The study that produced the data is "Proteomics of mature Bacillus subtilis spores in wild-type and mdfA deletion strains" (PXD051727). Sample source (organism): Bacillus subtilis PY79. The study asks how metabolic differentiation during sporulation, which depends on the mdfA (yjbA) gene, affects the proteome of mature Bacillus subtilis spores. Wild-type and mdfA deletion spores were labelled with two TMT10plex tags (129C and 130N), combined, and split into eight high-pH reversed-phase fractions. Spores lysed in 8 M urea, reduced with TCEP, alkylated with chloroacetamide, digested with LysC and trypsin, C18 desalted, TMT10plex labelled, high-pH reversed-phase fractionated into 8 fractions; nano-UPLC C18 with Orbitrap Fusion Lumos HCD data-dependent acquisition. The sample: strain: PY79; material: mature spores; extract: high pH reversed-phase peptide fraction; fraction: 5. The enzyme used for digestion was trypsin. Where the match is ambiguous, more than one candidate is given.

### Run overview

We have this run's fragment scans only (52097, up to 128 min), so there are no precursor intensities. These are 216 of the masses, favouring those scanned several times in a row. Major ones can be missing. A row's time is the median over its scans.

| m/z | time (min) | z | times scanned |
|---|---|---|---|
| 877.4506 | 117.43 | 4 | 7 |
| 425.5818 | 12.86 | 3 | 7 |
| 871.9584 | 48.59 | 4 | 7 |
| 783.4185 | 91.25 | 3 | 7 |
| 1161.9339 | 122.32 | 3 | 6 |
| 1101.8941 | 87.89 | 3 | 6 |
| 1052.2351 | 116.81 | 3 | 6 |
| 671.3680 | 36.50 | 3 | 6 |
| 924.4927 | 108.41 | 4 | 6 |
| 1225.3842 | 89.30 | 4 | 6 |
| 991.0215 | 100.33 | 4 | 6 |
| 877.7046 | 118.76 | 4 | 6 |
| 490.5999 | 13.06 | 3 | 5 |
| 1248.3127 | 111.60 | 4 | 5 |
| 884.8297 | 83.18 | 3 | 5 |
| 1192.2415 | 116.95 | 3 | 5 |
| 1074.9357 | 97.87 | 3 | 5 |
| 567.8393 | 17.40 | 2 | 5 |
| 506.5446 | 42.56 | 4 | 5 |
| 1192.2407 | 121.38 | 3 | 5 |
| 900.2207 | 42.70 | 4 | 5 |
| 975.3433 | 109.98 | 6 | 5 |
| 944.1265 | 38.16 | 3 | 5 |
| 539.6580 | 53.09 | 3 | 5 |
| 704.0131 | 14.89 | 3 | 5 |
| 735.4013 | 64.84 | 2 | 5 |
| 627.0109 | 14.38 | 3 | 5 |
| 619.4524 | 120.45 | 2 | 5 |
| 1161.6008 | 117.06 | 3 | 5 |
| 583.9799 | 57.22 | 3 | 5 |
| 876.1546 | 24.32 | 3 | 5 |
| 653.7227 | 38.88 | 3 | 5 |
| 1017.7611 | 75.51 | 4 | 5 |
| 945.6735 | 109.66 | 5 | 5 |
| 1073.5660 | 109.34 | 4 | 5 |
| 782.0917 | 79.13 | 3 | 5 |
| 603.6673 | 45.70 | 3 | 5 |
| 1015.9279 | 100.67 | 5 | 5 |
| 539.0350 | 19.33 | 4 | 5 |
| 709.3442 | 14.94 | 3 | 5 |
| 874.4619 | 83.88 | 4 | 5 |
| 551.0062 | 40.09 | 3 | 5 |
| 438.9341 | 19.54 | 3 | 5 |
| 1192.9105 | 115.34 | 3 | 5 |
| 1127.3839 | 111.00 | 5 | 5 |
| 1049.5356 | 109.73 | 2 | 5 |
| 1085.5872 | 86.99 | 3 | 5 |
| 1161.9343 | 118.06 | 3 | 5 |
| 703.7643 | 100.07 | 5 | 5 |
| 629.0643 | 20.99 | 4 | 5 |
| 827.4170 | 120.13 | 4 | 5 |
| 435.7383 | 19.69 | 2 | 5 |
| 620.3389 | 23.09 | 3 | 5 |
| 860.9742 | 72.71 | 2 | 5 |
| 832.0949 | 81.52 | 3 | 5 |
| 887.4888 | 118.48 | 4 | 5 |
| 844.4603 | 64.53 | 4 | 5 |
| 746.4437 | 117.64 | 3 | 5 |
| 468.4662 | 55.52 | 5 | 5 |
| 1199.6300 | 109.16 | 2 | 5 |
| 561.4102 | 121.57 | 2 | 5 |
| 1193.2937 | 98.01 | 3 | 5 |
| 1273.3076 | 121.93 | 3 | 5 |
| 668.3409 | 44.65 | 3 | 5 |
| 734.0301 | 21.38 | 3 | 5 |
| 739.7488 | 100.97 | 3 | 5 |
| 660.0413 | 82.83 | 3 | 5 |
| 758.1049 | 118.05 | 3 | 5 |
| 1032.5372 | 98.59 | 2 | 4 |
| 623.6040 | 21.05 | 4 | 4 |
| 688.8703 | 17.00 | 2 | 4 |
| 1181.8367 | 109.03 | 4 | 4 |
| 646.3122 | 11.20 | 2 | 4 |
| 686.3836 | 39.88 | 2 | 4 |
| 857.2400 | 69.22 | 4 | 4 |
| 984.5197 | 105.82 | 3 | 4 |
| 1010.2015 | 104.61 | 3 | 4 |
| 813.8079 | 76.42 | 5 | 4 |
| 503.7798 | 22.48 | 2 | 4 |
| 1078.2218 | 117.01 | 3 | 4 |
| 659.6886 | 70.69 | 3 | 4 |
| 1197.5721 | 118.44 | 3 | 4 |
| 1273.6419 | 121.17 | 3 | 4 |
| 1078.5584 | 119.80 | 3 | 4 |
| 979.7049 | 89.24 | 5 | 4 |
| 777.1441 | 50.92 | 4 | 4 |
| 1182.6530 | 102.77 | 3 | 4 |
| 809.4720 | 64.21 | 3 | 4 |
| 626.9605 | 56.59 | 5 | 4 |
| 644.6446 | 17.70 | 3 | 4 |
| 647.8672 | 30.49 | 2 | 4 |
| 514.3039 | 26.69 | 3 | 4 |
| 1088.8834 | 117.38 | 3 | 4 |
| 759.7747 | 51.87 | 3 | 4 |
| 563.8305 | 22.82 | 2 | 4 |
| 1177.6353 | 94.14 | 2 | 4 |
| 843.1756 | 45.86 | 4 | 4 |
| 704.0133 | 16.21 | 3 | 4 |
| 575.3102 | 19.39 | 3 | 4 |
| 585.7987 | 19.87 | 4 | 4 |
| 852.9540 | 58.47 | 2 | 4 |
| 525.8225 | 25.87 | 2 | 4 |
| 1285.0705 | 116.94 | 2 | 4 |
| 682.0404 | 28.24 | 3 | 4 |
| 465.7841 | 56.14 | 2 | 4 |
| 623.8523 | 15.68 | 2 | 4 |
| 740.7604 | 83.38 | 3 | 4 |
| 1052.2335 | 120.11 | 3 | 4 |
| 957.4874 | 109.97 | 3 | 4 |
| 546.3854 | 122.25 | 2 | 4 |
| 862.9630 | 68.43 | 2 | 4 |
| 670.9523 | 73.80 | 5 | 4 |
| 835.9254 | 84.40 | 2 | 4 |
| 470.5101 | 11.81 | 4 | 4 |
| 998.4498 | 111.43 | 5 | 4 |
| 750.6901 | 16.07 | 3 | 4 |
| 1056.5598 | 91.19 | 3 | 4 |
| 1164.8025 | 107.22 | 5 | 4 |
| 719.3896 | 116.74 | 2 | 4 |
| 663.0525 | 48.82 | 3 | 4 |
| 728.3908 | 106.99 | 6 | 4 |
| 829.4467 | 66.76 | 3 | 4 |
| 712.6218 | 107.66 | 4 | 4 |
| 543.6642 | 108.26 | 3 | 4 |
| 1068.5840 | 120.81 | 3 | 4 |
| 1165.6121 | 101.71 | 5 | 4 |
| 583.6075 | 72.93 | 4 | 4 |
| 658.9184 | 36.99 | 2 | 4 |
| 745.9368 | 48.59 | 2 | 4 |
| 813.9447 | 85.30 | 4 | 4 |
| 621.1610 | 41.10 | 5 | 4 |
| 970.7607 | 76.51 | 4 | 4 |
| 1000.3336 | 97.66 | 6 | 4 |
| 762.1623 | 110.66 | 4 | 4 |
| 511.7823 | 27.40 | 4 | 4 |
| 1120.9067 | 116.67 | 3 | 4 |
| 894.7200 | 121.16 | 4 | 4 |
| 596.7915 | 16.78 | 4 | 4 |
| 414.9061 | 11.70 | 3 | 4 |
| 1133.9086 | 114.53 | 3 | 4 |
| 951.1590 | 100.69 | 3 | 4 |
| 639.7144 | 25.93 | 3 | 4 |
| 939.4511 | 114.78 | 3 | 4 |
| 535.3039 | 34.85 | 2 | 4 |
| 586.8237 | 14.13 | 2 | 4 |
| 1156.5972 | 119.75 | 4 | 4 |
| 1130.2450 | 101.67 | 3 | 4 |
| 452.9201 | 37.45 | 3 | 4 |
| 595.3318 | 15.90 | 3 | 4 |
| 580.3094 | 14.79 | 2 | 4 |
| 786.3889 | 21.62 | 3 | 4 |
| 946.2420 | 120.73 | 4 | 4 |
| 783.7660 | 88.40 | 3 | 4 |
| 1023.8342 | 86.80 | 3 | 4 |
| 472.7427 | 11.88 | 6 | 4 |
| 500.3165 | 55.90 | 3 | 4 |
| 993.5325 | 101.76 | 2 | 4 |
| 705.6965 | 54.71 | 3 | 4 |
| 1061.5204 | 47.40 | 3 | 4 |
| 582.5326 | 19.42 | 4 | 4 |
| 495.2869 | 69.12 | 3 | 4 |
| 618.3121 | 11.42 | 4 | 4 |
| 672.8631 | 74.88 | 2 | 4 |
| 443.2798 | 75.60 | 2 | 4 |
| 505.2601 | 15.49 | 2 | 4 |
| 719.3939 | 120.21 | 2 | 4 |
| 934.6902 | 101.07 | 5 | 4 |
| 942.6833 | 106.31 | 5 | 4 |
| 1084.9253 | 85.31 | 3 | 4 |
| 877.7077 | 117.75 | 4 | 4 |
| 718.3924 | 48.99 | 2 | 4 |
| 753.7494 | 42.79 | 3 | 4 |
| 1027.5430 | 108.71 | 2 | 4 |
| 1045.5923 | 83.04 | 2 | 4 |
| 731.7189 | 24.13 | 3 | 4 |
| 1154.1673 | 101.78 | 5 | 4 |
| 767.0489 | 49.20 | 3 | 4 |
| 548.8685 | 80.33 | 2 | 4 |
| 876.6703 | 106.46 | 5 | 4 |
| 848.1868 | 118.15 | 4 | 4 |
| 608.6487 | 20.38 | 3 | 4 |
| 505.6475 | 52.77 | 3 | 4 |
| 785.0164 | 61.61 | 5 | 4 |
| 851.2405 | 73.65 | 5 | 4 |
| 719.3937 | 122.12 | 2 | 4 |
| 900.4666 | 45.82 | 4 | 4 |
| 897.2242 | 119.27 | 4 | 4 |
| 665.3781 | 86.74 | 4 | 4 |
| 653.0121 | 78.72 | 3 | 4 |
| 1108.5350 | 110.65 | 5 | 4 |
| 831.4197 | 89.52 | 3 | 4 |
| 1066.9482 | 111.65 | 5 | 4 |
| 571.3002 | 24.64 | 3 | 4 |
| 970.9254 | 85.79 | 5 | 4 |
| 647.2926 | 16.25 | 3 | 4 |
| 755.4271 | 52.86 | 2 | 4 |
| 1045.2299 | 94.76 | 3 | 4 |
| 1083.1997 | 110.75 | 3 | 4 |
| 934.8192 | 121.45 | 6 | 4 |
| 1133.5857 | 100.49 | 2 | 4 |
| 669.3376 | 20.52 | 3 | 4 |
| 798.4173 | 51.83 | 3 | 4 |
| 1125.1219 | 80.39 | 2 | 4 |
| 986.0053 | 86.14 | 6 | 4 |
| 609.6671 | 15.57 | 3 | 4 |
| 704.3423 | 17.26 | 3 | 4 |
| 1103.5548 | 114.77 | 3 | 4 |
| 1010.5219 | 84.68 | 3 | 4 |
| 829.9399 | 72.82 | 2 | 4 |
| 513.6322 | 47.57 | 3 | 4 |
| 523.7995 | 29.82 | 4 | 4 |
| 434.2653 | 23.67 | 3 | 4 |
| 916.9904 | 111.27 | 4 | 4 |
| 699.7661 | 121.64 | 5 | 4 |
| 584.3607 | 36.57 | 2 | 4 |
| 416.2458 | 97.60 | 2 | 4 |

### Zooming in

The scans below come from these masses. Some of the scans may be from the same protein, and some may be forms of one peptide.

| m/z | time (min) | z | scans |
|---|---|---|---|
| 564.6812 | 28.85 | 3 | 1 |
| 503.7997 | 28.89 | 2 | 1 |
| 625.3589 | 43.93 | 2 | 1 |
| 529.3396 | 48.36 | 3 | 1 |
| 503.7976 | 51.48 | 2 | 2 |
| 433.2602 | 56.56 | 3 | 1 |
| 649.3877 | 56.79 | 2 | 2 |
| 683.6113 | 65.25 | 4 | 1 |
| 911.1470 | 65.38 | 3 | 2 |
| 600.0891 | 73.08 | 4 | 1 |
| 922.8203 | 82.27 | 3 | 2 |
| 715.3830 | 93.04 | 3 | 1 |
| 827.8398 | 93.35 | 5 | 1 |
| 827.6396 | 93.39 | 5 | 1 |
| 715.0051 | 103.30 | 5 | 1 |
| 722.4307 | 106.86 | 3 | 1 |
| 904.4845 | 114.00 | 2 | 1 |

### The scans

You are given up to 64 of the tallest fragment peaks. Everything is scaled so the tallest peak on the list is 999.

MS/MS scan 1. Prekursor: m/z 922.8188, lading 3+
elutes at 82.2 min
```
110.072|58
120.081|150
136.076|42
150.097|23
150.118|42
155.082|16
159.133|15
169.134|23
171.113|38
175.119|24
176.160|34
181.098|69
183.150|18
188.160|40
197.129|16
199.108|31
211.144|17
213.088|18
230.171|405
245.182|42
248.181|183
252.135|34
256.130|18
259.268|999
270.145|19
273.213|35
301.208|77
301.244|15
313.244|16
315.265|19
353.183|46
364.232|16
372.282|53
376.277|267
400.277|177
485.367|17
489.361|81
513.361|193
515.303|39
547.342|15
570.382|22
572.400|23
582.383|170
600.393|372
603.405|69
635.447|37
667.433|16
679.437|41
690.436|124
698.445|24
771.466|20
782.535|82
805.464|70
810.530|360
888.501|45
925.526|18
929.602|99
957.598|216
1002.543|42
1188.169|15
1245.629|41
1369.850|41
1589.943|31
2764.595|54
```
Match: (tmt)-AVLSPLFPTATEGGENM(ox)DSNLK(tmt) isolated at M+1 - fairly confident, 90% or (tmt)-AVLSPLFPTATEGGEN(deam)M(ox)DSNLK(tmt) - doubtful, 5%
Assignments for the leading candidate:
tag ion	230.171
b4+	600.393
b6+	810.530
y1+	376.277
b7+	957.598
b3+	513.361
b2+	400.277
b4-H2O+	582.383
imm. F	120.081
y4+	690.436
a7+	929.602
a6+	782.535
y2+	489.361
b1+	301.208
y5+	805.464
int(PT-H2O)	181.098
y3+	603.405
a2+	372.282
y6-CH4SO+	888.501
y7-CH4SO+	1002.543
y2++	245.182
y10-CH4SO+	1245.629
b5-H2O+	679.437
int(PT-CO)	171.113
a1+	273.213
int(PTA-H2O)	252.135
int(PT)	199.108
a4+	572.400
int(PTA)	270.145
int(PL-CO)	183.150
a3+	485.367
int(PL)	211.144

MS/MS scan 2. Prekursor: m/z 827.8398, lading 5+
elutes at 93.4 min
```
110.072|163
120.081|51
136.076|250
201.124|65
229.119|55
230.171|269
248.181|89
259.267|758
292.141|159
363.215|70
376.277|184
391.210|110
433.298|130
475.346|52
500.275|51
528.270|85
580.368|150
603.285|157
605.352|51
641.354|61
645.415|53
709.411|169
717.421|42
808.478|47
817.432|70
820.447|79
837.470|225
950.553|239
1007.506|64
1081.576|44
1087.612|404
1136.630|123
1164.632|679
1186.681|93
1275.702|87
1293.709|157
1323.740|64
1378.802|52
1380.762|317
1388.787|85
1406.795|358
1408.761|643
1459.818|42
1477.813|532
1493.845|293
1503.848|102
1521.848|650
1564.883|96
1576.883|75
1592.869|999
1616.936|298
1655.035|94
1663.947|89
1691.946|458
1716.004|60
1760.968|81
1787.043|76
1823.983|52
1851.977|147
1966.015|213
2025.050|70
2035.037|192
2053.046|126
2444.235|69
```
Match: (tmt)-EEDFGK(tmt)PFIAVC(cam)NSYIDIVPGHVHLQEFGK(tmt) isolated at M+2 - confident, 98%
Assignments:
b10+	1592.869
b6+	1164.632
b9+	1521.848
b8+	1408.761
y11+	1477.813
b11+	1691.946
y7+	1087.612
y10+	1380.762
a9+	1493.845
tag ion	230.171
imm. Y	136.076
y6+	950.553
y5+	837.470
b13+	1966.015
b14-H2O+	2035.037
y1+	376.277
y4+	709.411
imm. H	110.072
int(PGH)	292.141
b3+	603.285
y3+	580.368
b12+	1851.977
y2+	433.298
b14+	2053.046
int(VPGH)	391.210
a10+	1564.883
y8+	1186.681
a11+	1663.947
int(PGHVH)	528.270
y5-NH3+	820.447
y12+	1576.883
a14+	2025.050
b17+	2444.235
int(ID-CO)	201.124
y9+	1323.740
int(PGHVHL)	641.354
int(ID)	229.119
a12+	1823.983
imm. F	120.081
y11-H2O+	1459.818

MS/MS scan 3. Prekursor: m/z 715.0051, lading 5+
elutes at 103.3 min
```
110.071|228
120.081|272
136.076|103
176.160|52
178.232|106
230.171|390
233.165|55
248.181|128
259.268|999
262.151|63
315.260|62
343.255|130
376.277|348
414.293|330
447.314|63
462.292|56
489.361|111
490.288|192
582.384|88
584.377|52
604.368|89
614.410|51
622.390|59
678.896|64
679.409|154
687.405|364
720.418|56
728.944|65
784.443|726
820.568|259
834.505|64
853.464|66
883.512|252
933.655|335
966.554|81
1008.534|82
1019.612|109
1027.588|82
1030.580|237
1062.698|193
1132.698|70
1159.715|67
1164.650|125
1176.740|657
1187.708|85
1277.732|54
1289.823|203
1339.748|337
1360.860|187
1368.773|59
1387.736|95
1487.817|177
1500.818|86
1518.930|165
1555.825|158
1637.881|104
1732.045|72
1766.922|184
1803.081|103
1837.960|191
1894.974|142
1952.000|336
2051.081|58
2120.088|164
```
Match: (tmt)-LAPASDVFIEDLHEAGGVSAALNELSK(tmt)K(tmt) isolated at M+2 - confident, 99%
Assignments:
b6+	784.443
y6+	1176.740
tag ion	230.171
y1+	376.277
b17+	1952.000
y4+	933.655
b2+	414.293
imm. F	120.081
y3+	820.568
b7+	883.512
b8+	1030.580
imm. H	110.071
y7+	1289.823
y5+	1062.698
b15+	1837.960
y8+	1360.860
b14+	1766.922
y10+	1518.930
b19-H2O+	2120.088
b16+	1894.974
b1+	343.255
b13+	1637.881
y14+	1803.081
b11+	1387.736
b4+	582.384
b12+	1500.818
y13+	1732.045
y6-NH3+	1159.715
a1+	315.260
b18+	2051.081

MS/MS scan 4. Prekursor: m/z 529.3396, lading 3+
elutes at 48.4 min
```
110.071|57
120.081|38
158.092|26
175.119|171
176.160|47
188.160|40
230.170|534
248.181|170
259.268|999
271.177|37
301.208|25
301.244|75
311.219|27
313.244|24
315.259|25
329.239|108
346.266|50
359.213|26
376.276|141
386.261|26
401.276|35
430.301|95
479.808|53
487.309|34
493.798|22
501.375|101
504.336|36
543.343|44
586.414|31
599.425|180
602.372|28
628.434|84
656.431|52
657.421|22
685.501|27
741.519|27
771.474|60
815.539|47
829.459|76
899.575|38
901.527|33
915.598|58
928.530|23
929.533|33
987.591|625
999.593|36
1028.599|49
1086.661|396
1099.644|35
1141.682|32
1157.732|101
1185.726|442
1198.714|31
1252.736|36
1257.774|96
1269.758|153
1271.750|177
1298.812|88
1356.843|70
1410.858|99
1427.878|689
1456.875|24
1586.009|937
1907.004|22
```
Match: (tmt)-VK(tmt)EGDVVIIR - confident, 99%
Assignments:
precursor+	1586.009
b5+	987.591
tag ion	230.170
b7+	1185.726
b6+	1086.661
y5+	599.425
y1+	175.119
b1+	329.239
a7+	1157.732
y9+	1257.774
b8+	1298.812
a1+	301.244
y7+	771.474
b3+	815.539
y2-NH3+	271.177
y1-NH3+	158.092

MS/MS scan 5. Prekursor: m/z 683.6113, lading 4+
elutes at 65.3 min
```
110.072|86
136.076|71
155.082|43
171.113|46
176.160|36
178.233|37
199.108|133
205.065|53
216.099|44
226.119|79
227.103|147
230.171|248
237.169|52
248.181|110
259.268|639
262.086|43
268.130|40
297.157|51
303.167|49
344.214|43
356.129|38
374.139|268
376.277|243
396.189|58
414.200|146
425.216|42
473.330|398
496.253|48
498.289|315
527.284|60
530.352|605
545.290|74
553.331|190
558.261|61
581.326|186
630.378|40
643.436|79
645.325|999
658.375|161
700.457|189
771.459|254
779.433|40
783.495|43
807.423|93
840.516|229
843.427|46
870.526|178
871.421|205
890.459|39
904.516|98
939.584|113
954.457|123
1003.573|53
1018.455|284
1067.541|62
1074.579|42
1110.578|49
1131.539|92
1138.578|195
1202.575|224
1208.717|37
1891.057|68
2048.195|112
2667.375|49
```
Match: (tmt)-GGPGM(diox)PEMLAPTSQIVGM(ox)GLGPK(tmt) - tentative, 55% or (tmt)-GGPGMPEM(diox)LAPTSQIVGM(ox)GLGPK(tmt) - doubtful, 30%
Assignments for the leading candidate:
y3+	530.352
y2+	473.330
b4+	498.289
b8+	1018.455
tag ion	230.171
y1+	376.277
y7-CH4SO+	840.516
b10+	1202.575
y5+	700.457
int(PTSQ)	414.200
y8-CH4SO+	939.584
y7+	904.516
b9+	1131.539
y4+	643.436
int(PTSQI)	527.284
y2++	237.169
b2+	344.214
int(GM(ox)G)	262.086
y6-CH4SO+	783.495

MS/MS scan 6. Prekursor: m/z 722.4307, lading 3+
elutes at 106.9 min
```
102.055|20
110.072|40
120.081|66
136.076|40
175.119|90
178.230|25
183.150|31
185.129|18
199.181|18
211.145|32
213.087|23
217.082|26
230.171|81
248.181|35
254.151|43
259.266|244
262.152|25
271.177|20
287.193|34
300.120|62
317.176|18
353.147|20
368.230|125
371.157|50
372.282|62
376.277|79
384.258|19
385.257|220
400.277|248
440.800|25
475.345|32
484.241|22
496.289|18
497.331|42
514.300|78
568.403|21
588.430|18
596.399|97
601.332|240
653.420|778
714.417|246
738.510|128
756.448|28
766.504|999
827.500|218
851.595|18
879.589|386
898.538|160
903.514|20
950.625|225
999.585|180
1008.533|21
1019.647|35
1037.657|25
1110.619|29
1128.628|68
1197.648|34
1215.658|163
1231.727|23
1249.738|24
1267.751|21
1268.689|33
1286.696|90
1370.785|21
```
Match: (tmt)-GIPVGLLASETALISEPLR - confident, 99%
Assignments:
b6+	766.504
b5+	653.420
b7+	879.589
b2+	400.277
y6+	714.417
y5+	601.332
b8+	950.625
y3+	385.257
y7+	827.500
y9+	999.585
y11+	1215.658
y8+	898.538
a6+	738.510
y3-NH3+	368.230
b4+	596.399
y12+	1286.696
y1+	175.119
tag ion	230.171
y4+	514.300
y10+	1128.628
a2+	372.282
int(PVG)	254.151
b3+	497.331
b9-H2O+	1019.647
b1+	287.193
y11-H2O+	1197.648
y12-H2O+	1268.689
int(IP)	211.145
int(IP-CO)	183.150
y10-H2O+	1110.619
int(SE)	217.082
b9+	1037.657
b11-H2O+	1249.738
b11+	1267.751
a4+	568.403
imm. E	102.055
y2-NH3+	271.177
a7+	851.595
int(LA)	185.129
y4-H2O+	496.289

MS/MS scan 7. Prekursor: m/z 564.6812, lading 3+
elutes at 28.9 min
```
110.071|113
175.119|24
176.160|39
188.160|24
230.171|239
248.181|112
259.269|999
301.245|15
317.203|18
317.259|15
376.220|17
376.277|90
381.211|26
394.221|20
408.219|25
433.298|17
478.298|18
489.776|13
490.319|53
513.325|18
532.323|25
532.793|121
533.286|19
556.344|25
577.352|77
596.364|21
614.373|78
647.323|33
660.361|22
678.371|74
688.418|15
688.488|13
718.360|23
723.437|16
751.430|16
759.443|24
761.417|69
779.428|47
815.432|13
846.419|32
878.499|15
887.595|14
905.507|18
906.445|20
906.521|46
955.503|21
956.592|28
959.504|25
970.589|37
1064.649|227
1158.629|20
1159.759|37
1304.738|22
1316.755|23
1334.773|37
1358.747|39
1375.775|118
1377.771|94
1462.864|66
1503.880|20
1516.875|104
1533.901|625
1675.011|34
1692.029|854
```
Match: (tmt)-SSENAQLK(tmt)K(tmt) - fairly confident, 90%
Assignments:
precursor+	1692.029
tag ion	230.171
y1+	376.277
y6+	1159.759
b4+	647.323
b6+	846.419
b7+	959.504
b5+	718.360
b8+	1316.755
b1+	317.203
y8++	688.418

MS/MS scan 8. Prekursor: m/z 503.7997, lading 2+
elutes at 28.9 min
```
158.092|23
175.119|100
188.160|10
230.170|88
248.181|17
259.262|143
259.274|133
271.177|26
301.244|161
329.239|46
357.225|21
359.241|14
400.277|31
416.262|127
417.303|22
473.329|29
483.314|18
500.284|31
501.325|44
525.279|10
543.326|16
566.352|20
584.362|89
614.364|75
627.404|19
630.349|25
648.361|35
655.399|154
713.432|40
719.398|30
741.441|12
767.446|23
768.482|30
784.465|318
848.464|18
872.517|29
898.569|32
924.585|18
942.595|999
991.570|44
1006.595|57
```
Match: (tmt)-VATM(ox)ALR - confident, 99%
Assignments:
a1+	301.244
b5-CH4SO+	655.399
y1+	175.119
b4-CH4SO+	584.362
tag ion	230.170
y6-CH4SO+	614.364
precursor+	1006.595
b1+	329.239
b3+	501.325
b4+	648.361
b2+	400.277
b5+	719.398
b6-CH4SO+	768.482
a3+	473.329
y2-NH3+	271.177
b4-H2O+	630.349
y1-NH3+	158.092
b3-H2O+	483.314
y5-CH4SO+	543.326
y3+	359.241

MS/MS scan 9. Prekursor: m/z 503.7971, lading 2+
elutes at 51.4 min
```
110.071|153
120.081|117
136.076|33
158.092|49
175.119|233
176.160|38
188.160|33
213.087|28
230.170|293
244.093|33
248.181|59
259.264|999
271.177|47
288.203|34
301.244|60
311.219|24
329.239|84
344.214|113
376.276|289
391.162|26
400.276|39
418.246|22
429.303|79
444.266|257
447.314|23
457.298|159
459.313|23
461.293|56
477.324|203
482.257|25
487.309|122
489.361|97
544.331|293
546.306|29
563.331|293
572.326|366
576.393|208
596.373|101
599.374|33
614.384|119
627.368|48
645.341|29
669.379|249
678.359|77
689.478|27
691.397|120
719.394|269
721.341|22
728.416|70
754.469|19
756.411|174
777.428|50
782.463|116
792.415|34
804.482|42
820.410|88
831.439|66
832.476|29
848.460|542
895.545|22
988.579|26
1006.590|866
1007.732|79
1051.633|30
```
Same precursor as scan 8, but 22 min later. Shared peaks include that scan's b1+, b2+, b5+ and y1+.
Match: (tmt)-VATM(ox)ALR - fairly confident, 90%
Assignments:
precursor+	1006.590
tag ion	230.170
b5+	719.394
y1+	175.119
a5+	691.397
b1+	329.239
y6+	678.359
a1+	301.244
y1-NH3+	158.092
y2-NH3+	271.177
a6+	804.482
b2+	400.276
y2+	288.203
b6+	832.476

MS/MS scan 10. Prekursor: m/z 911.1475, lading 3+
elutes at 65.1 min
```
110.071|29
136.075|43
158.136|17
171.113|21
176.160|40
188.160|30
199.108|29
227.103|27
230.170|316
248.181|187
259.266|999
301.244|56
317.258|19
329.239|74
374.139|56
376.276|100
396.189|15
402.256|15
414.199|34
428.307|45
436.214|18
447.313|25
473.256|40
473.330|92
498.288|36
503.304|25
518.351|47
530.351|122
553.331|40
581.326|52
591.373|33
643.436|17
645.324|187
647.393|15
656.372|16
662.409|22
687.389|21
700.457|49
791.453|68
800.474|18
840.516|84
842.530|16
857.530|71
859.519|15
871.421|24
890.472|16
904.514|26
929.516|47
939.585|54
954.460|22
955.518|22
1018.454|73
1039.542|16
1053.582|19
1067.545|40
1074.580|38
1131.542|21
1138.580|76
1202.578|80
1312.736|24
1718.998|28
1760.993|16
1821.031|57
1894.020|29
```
Match: (tmt)-GGPGM(diox)PEMLAPTSQIVGM(ox)GLGPK(tmt) - doubtful, 25% or (tmt)-GGPGMPEM(diox)LAPTSQIVGM(ox)GLGPK(tmt) - doubtful, 15%
Assignments for the leading candidate:
tag ion	230.170
y3+	530.351
y1+	376.276
y2+	473.330
y7-CH4SO+	840.516
b10+	1202.578
b8+	1018.454
y8-CH4SO+	939.585
y5+	700.457
b4+	498.288
y7+	904.514
b9+	1131.542
y4+	643.436

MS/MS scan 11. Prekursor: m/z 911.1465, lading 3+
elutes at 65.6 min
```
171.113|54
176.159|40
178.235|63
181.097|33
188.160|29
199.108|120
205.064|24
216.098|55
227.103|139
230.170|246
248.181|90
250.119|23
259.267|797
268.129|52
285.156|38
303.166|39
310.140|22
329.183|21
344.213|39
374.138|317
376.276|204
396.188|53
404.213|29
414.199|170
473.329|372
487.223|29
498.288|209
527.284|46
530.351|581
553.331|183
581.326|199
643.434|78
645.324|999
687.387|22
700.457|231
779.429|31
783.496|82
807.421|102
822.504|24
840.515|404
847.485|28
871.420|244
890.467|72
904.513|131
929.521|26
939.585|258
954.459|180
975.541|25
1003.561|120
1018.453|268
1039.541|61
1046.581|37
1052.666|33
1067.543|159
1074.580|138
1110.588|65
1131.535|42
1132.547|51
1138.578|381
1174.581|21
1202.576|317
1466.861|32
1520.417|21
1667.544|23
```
Match: (tmt)-GGPGMPEM(diox)LAPTSQIVGM(ox)GLGPK(tmt) - tentative, 50% or (tmt)-GGPGM(diox)PEMLAPTSQIVGM(ox)GLGPK(tmt) - tentative, 40%
Assignments for the leading candidate:
y3+	530.351
y7-CH4SO+	840.515
y2+	473.329
b10+	1202.576
b8+	1018.453
y8-CH4SO+	939.585
tag ion	230.170
y5+	700.457
b4+	498.288
y1+	376.276
int(PTSQ)	414.199
y7+	904.513
y6-CH4SO+	783.496
y4+	643.434
b9+ isotope	1132.547
int(PTSQI)	527.284
b9+	1131.535
b2+	344.213
y9-CH4SO+	1052.666
y6+	847.485
a10+	1174.581
int(SQI)	329.183

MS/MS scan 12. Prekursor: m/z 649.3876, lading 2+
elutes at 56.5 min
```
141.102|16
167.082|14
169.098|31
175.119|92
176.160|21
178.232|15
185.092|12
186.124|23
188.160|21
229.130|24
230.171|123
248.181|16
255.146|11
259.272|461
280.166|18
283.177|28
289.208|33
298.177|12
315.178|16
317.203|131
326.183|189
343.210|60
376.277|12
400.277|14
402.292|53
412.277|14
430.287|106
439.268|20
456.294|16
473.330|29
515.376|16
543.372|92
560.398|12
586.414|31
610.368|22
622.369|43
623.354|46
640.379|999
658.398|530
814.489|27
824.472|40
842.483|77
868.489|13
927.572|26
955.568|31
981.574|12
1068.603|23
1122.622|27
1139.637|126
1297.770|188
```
Match: (tmt)-SILDPSLPAR - tentative, 50% or (tmt)-SLLDPSLPAR - tentative, 50%
Assignments for the leading candidate:
y6+	640.379
b4+	658.398
y3-NH3+	326.183
precursor+	1297.770
b1+	317.203
tag ion	230.171
b2+	430.287
y1+	175.119
b3+	543.372
b6+	842.483
y3+	343.210
a2+	402.292
y6-NH3+	623.354
y6-H2O+	622.369
b6-H2O+	824.472
a1+	289.208
b7+	955.568
int(PA)	169.098
a6+	814.489
a7+	927.572
y2-NH3+	229.130
y4-NH3+	439.268
int(PSL-H2O)	280.166
a3+	515.376
y4+	456.294
int(PA-CO)	141.102
b2-H2O+	412.277
int(PS-H2O)	167.082
y8+	868.489
int(PS)	185.092
y9+	981.574
int(PSL)	298.177

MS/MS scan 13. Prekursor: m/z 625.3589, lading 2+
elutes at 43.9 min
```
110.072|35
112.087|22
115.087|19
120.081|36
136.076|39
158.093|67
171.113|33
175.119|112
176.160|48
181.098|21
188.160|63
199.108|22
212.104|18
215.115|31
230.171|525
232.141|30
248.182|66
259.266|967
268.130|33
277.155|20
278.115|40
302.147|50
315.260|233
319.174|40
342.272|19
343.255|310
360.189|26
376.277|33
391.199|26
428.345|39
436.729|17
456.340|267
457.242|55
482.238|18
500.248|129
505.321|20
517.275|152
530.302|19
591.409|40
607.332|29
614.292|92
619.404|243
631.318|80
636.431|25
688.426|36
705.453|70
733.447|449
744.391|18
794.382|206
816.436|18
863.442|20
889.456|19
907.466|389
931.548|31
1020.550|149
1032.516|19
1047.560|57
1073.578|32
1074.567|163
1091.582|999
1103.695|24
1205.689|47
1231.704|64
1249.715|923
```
Match: (tmt)-IIYNPTSGR - confident, 99%
Assignments:
precursor+	1249.715
tag ion	230.171
b4+	733.447
y8+	907.466
b1+	343.255
b2+	456.340
b3+	619.404
a1+	315.260
y7+	794.382
y5+	517.275
y5-NH3+	500.248
y1+	175.119
y6-NH3+	614.292
y6+	631.318
a4+	705.453
y1-NH3+	158.093
y3-NH3+	302.147
y3+	319.174
a3+	591.409
a2+	428.345
imm. Y	136.076
b6+	931.548
y2-NH3+	215.115
y2+	232.141
int(IYN)	391.199
imm. R-NH3	112.087
y8-H2O+	889.456

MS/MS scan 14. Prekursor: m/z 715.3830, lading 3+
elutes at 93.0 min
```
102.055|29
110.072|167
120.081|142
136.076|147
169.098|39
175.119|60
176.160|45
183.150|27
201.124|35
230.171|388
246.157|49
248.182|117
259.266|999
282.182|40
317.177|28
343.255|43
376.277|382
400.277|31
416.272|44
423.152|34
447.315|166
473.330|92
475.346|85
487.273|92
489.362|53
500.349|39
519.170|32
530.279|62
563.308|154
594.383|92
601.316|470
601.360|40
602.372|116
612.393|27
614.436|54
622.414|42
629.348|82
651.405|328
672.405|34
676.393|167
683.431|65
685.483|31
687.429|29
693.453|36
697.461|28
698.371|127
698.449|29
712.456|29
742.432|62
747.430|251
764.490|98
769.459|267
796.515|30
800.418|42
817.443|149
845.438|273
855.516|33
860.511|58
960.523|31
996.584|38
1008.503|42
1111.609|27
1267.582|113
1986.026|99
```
Match: no reliable match

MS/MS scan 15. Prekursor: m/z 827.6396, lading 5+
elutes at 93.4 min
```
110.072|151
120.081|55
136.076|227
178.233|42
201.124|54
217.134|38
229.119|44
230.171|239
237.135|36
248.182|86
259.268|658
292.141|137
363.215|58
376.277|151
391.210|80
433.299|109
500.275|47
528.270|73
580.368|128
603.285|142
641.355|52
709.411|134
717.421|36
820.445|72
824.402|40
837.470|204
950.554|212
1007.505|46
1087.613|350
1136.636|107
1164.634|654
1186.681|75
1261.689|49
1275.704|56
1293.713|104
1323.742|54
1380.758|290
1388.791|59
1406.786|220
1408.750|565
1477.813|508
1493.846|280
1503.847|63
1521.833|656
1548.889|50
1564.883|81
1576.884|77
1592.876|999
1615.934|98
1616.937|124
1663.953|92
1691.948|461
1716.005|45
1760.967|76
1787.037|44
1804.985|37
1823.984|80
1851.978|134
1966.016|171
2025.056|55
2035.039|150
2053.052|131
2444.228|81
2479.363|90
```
Match: (tmt)-EEDFGK(tmt)PFIAVC(cam)NSYIDIVPGHVHLQEFGK(tmt) isolated at M+1 - confident, 99%
Assignments:
b10+	1592.876
b9+	1521.833
b6+	1164.634
b8+	1408.750
y11+	1477.813
b11+	1691.948
y7+	1087.613
y10+	1380.758
a9+	1493.846
tag ion	230.171
imm. Y	136.076
y6+	950.554
y5+	837.470
b13+	1966.016
y1+	376.277
imm. H	110.072
b14-H2O+	2035.039
b3+	603.285
int(PGH)	292.141
b12+	1851.978
y4+	709.411
b14+	2053.052
y3+	580.368
y2+	433.299
a6+	1136.636
a11+	1663.953
a10+	1564.883
b17+	2444.228
a12+	1823.984
int(VPGH)	391.210
y12+	1576.884
y8+	1186.681
int(PGHVH)	528.270
y5-NH3+	820.445
imm. F	120.081
a14+	2025.056
int(ID-CO)	201.124
y9+	1323.742
int(PGHVHL)	641.355
b7+	1261.689
int(ID)	229.119
y14+	1804.985
int(HV)	237.135

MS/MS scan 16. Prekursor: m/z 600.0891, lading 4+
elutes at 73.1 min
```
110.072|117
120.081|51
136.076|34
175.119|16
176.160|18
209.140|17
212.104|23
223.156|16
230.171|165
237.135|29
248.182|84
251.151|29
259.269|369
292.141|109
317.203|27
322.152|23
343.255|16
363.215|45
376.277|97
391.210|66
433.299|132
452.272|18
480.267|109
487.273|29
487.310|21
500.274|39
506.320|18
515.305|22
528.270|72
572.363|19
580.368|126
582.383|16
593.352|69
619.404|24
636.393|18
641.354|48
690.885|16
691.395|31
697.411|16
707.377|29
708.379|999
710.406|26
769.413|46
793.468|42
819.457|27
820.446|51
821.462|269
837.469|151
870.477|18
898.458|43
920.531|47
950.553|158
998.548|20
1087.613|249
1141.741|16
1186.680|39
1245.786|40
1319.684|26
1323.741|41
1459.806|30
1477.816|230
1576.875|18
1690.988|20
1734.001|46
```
Match: (tmt)-SYIDIVPGHVHLQEFGK(tmt) - confident, 99%
Assignments:
b4+	708.379
b5+	821.462
y7+	1087.613
y11+	1477.816
tag ion	230.171
y6+	950.553
y5+	837.469
y2+	433.299
y3+	580.368
imm. H	110.072
int(PGH)	292.141
b2+	480.267
y1+	376.277
int(PGHVH)	528.270
b3+	593.352
int(VPGH)	391.210
y5-NH3+	820.446
imm. F	120.081
int(PGHVHL)	641.354
b6+	920.531
a5+	793.468
y9+	1323.741
y8+	1186.680
imm. Y	136.076
y4-H2O+	691.395
y11-H2O+	1459.806
int(HV)	237.135
int(HL)	251.151
y5-H2O+	819.457
b1+	317.203
y12+	1576.875
a2+	452.272
int(HV-CO)	209.140
int(HL-CO)	223.156
y10++	690.885

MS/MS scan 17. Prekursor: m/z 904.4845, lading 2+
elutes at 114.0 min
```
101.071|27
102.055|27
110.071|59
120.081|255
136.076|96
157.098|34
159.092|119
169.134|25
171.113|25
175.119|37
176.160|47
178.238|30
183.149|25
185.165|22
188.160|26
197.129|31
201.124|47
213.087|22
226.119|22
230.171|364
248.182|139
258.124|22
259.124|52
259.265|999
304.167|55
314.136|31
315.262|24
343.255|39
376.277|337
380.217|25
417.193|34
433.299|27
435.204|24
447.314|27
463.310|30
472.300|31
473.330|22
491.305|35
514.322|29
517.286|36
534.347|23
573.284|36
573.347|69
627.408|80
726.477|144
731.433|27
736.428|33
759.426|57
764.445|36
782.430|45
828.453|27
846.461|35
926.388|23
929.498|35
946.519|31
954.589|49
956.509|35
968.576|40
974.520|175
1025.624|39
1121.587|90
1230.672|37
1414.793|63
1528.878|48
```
Match: (tmt)-LETWSQFVVDILE - leaning, 75%
Assignments:
tag ion	230.171
imm. F	120.081
b6+	974.520
imm. W	159.092
b7+	1121.587
b3+	573.347
b4+	759.426
b1+	343.255
b5+	846.461
b6-H2O+	956.509
b2+	472.300
a6+	946.519
b5-H2O+	828.453
imm. E	102.055
a4+	731.433
imm. Q	101.071
a1+	315.262

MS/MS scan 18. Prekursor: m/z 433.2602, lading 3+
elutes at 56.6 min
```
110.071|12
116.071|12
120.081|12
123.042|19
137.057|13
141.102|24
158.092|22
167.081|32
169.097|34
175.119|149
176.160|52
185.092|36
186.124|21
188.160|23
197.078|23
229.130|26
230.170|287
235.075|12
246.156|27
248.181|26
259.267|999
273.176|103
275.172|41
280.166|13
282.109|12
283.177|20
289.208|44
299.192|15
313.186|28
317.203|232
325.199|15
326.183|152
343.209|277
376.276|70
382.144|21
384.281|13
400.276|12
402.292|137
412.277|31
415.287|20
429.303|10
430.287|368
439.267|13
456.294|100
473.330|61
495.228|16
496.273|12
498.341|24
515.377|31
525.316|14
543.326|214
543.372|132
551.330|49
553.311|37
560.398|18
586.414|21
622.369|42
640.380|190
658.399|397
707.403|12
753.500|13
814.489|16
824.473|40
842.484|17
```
Match: (tmt)-SILDPSLPAR - tentative, 50% or (tmt)-SLLDPSLPAR - tentative, 50%
Assignments for the leading candidate:
b4+	658.399
b2+	430.287
tag ion	230.170
y3+	343.209
b1+	317.203
y5+	543.326
y6+	640.380
y3-NH3+	326.183
y1+	175.119
a2+	402.292
b3+	543.372
y4+	456.294
a1+	289.208
y6-H2O+	622.369
b6-H2O+	824.473
int(PS)	185.092
int(PA)	169.097
int(PS-H2O)	167.081
b2-H2O+	412.277
a3+	515.377
y2+	246.156
y2-NH3+	229.130
int(PA-CO)	141.102
y1-NH3+	158.092
b6+	842.484
a6+	814.489
y3-H2O+	325.199
y5-H2O+	525.316
y4-NH3+	439.267

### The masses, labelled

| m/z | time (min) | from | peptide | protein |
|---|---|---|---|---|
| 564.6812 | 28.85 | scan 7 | (tmt)-SSENAQLK(tmt)K(tmt) | cgeA |
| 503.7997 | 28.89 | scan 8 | (tmt)-VATM(ox)ALR | dagK |
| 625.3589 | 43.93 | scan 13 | (tmt)-IIYNPTSGR | dagK |
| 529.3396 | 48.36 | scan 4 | (tmt)-VK(tmt)EGDVVIIR | ilvD |
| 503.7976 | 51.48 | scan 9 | (tmt)-VATM(ox)ALR | dagK |
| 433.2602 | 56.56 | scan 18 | (tmt)-SILDPSLPAR (I or L uncertain) | cgeA |
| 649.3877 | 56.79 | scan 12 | (tmt)-SILDPSLPAR (I or L uncertain) | cgeA |
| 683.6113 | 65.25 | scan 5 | (tmt)-GGPGM(diox)PEMLAPTSQIVGM(ox)GLGPK(tmt) (site uncertain) | ilvD |
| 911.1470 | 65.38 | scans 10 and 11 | (tmt)-GGPGMPEM(diox)LAPTSQIVGM(ox)GLGPK(tmt) (site uncertain) | ilvD |
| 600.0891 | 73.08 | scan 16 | (tmt)-SYIDIVPGHVHLQEFGK(tmt) | ilvD |
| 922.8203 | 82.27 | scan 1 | (tmt)-AVLSPLFPTATEGGENM(ox)DSNLK(tmt) isolated at M+1 | cgeA |
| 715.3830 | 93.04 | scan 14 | no label | - |
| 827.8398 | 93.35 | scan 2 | (tmt)-EEDFGK(tmt)PFIAVC(cam)NSYIDIVPGHVHLQEFGK(tmt) isolated at M+2 | ilvD |
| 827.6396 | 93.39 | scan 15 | (tmt)-EEDFGK(tmt)PFIAVC(cam)NSYIDIVPGHVHLQEFGK(tmt) isolated at M+1 | ilvD |
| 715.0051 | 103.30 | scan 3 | (tmt)-LAPASDVFIEDLHEAGGVSAALNELSK(tmt)K(tmt) isolated at M+2 | ilvD |
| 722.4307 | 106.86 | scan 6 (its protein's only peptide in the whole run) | (tmt)-GIPVGLLASETALISEPLR | yxaF (rests on one peptide) |
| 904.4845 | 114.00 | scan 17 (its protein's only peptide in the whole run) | (tmt)-LETWSQFVVDILE (uncertain) | ymaB, if the peptide is right (rests on one peptide) |

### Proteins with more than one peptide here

- Scans 1, 7, 12 and 18: 3 peptides of Spore crust protein CgeA (cgeA, P42089). These scans cover residues 2-10, 15-36 and 57-66 of its 133 residues.
- Scans 2, 3, 4, 5, 11, 15 and 16: 5 peptides of Dihydroxy-acid dehydratase (ilvD, P51785). These scans cover residues 29-58, 307-334, 426-435 and 441-463 of its 558 residues. Scan 10 may belong here too.
- Scans 8, 9 and 13: 2 peptides of Diacylglycerol kinase (dagK, O31502). These scans cover residues 6-14 and 235-241 of its 303 residues.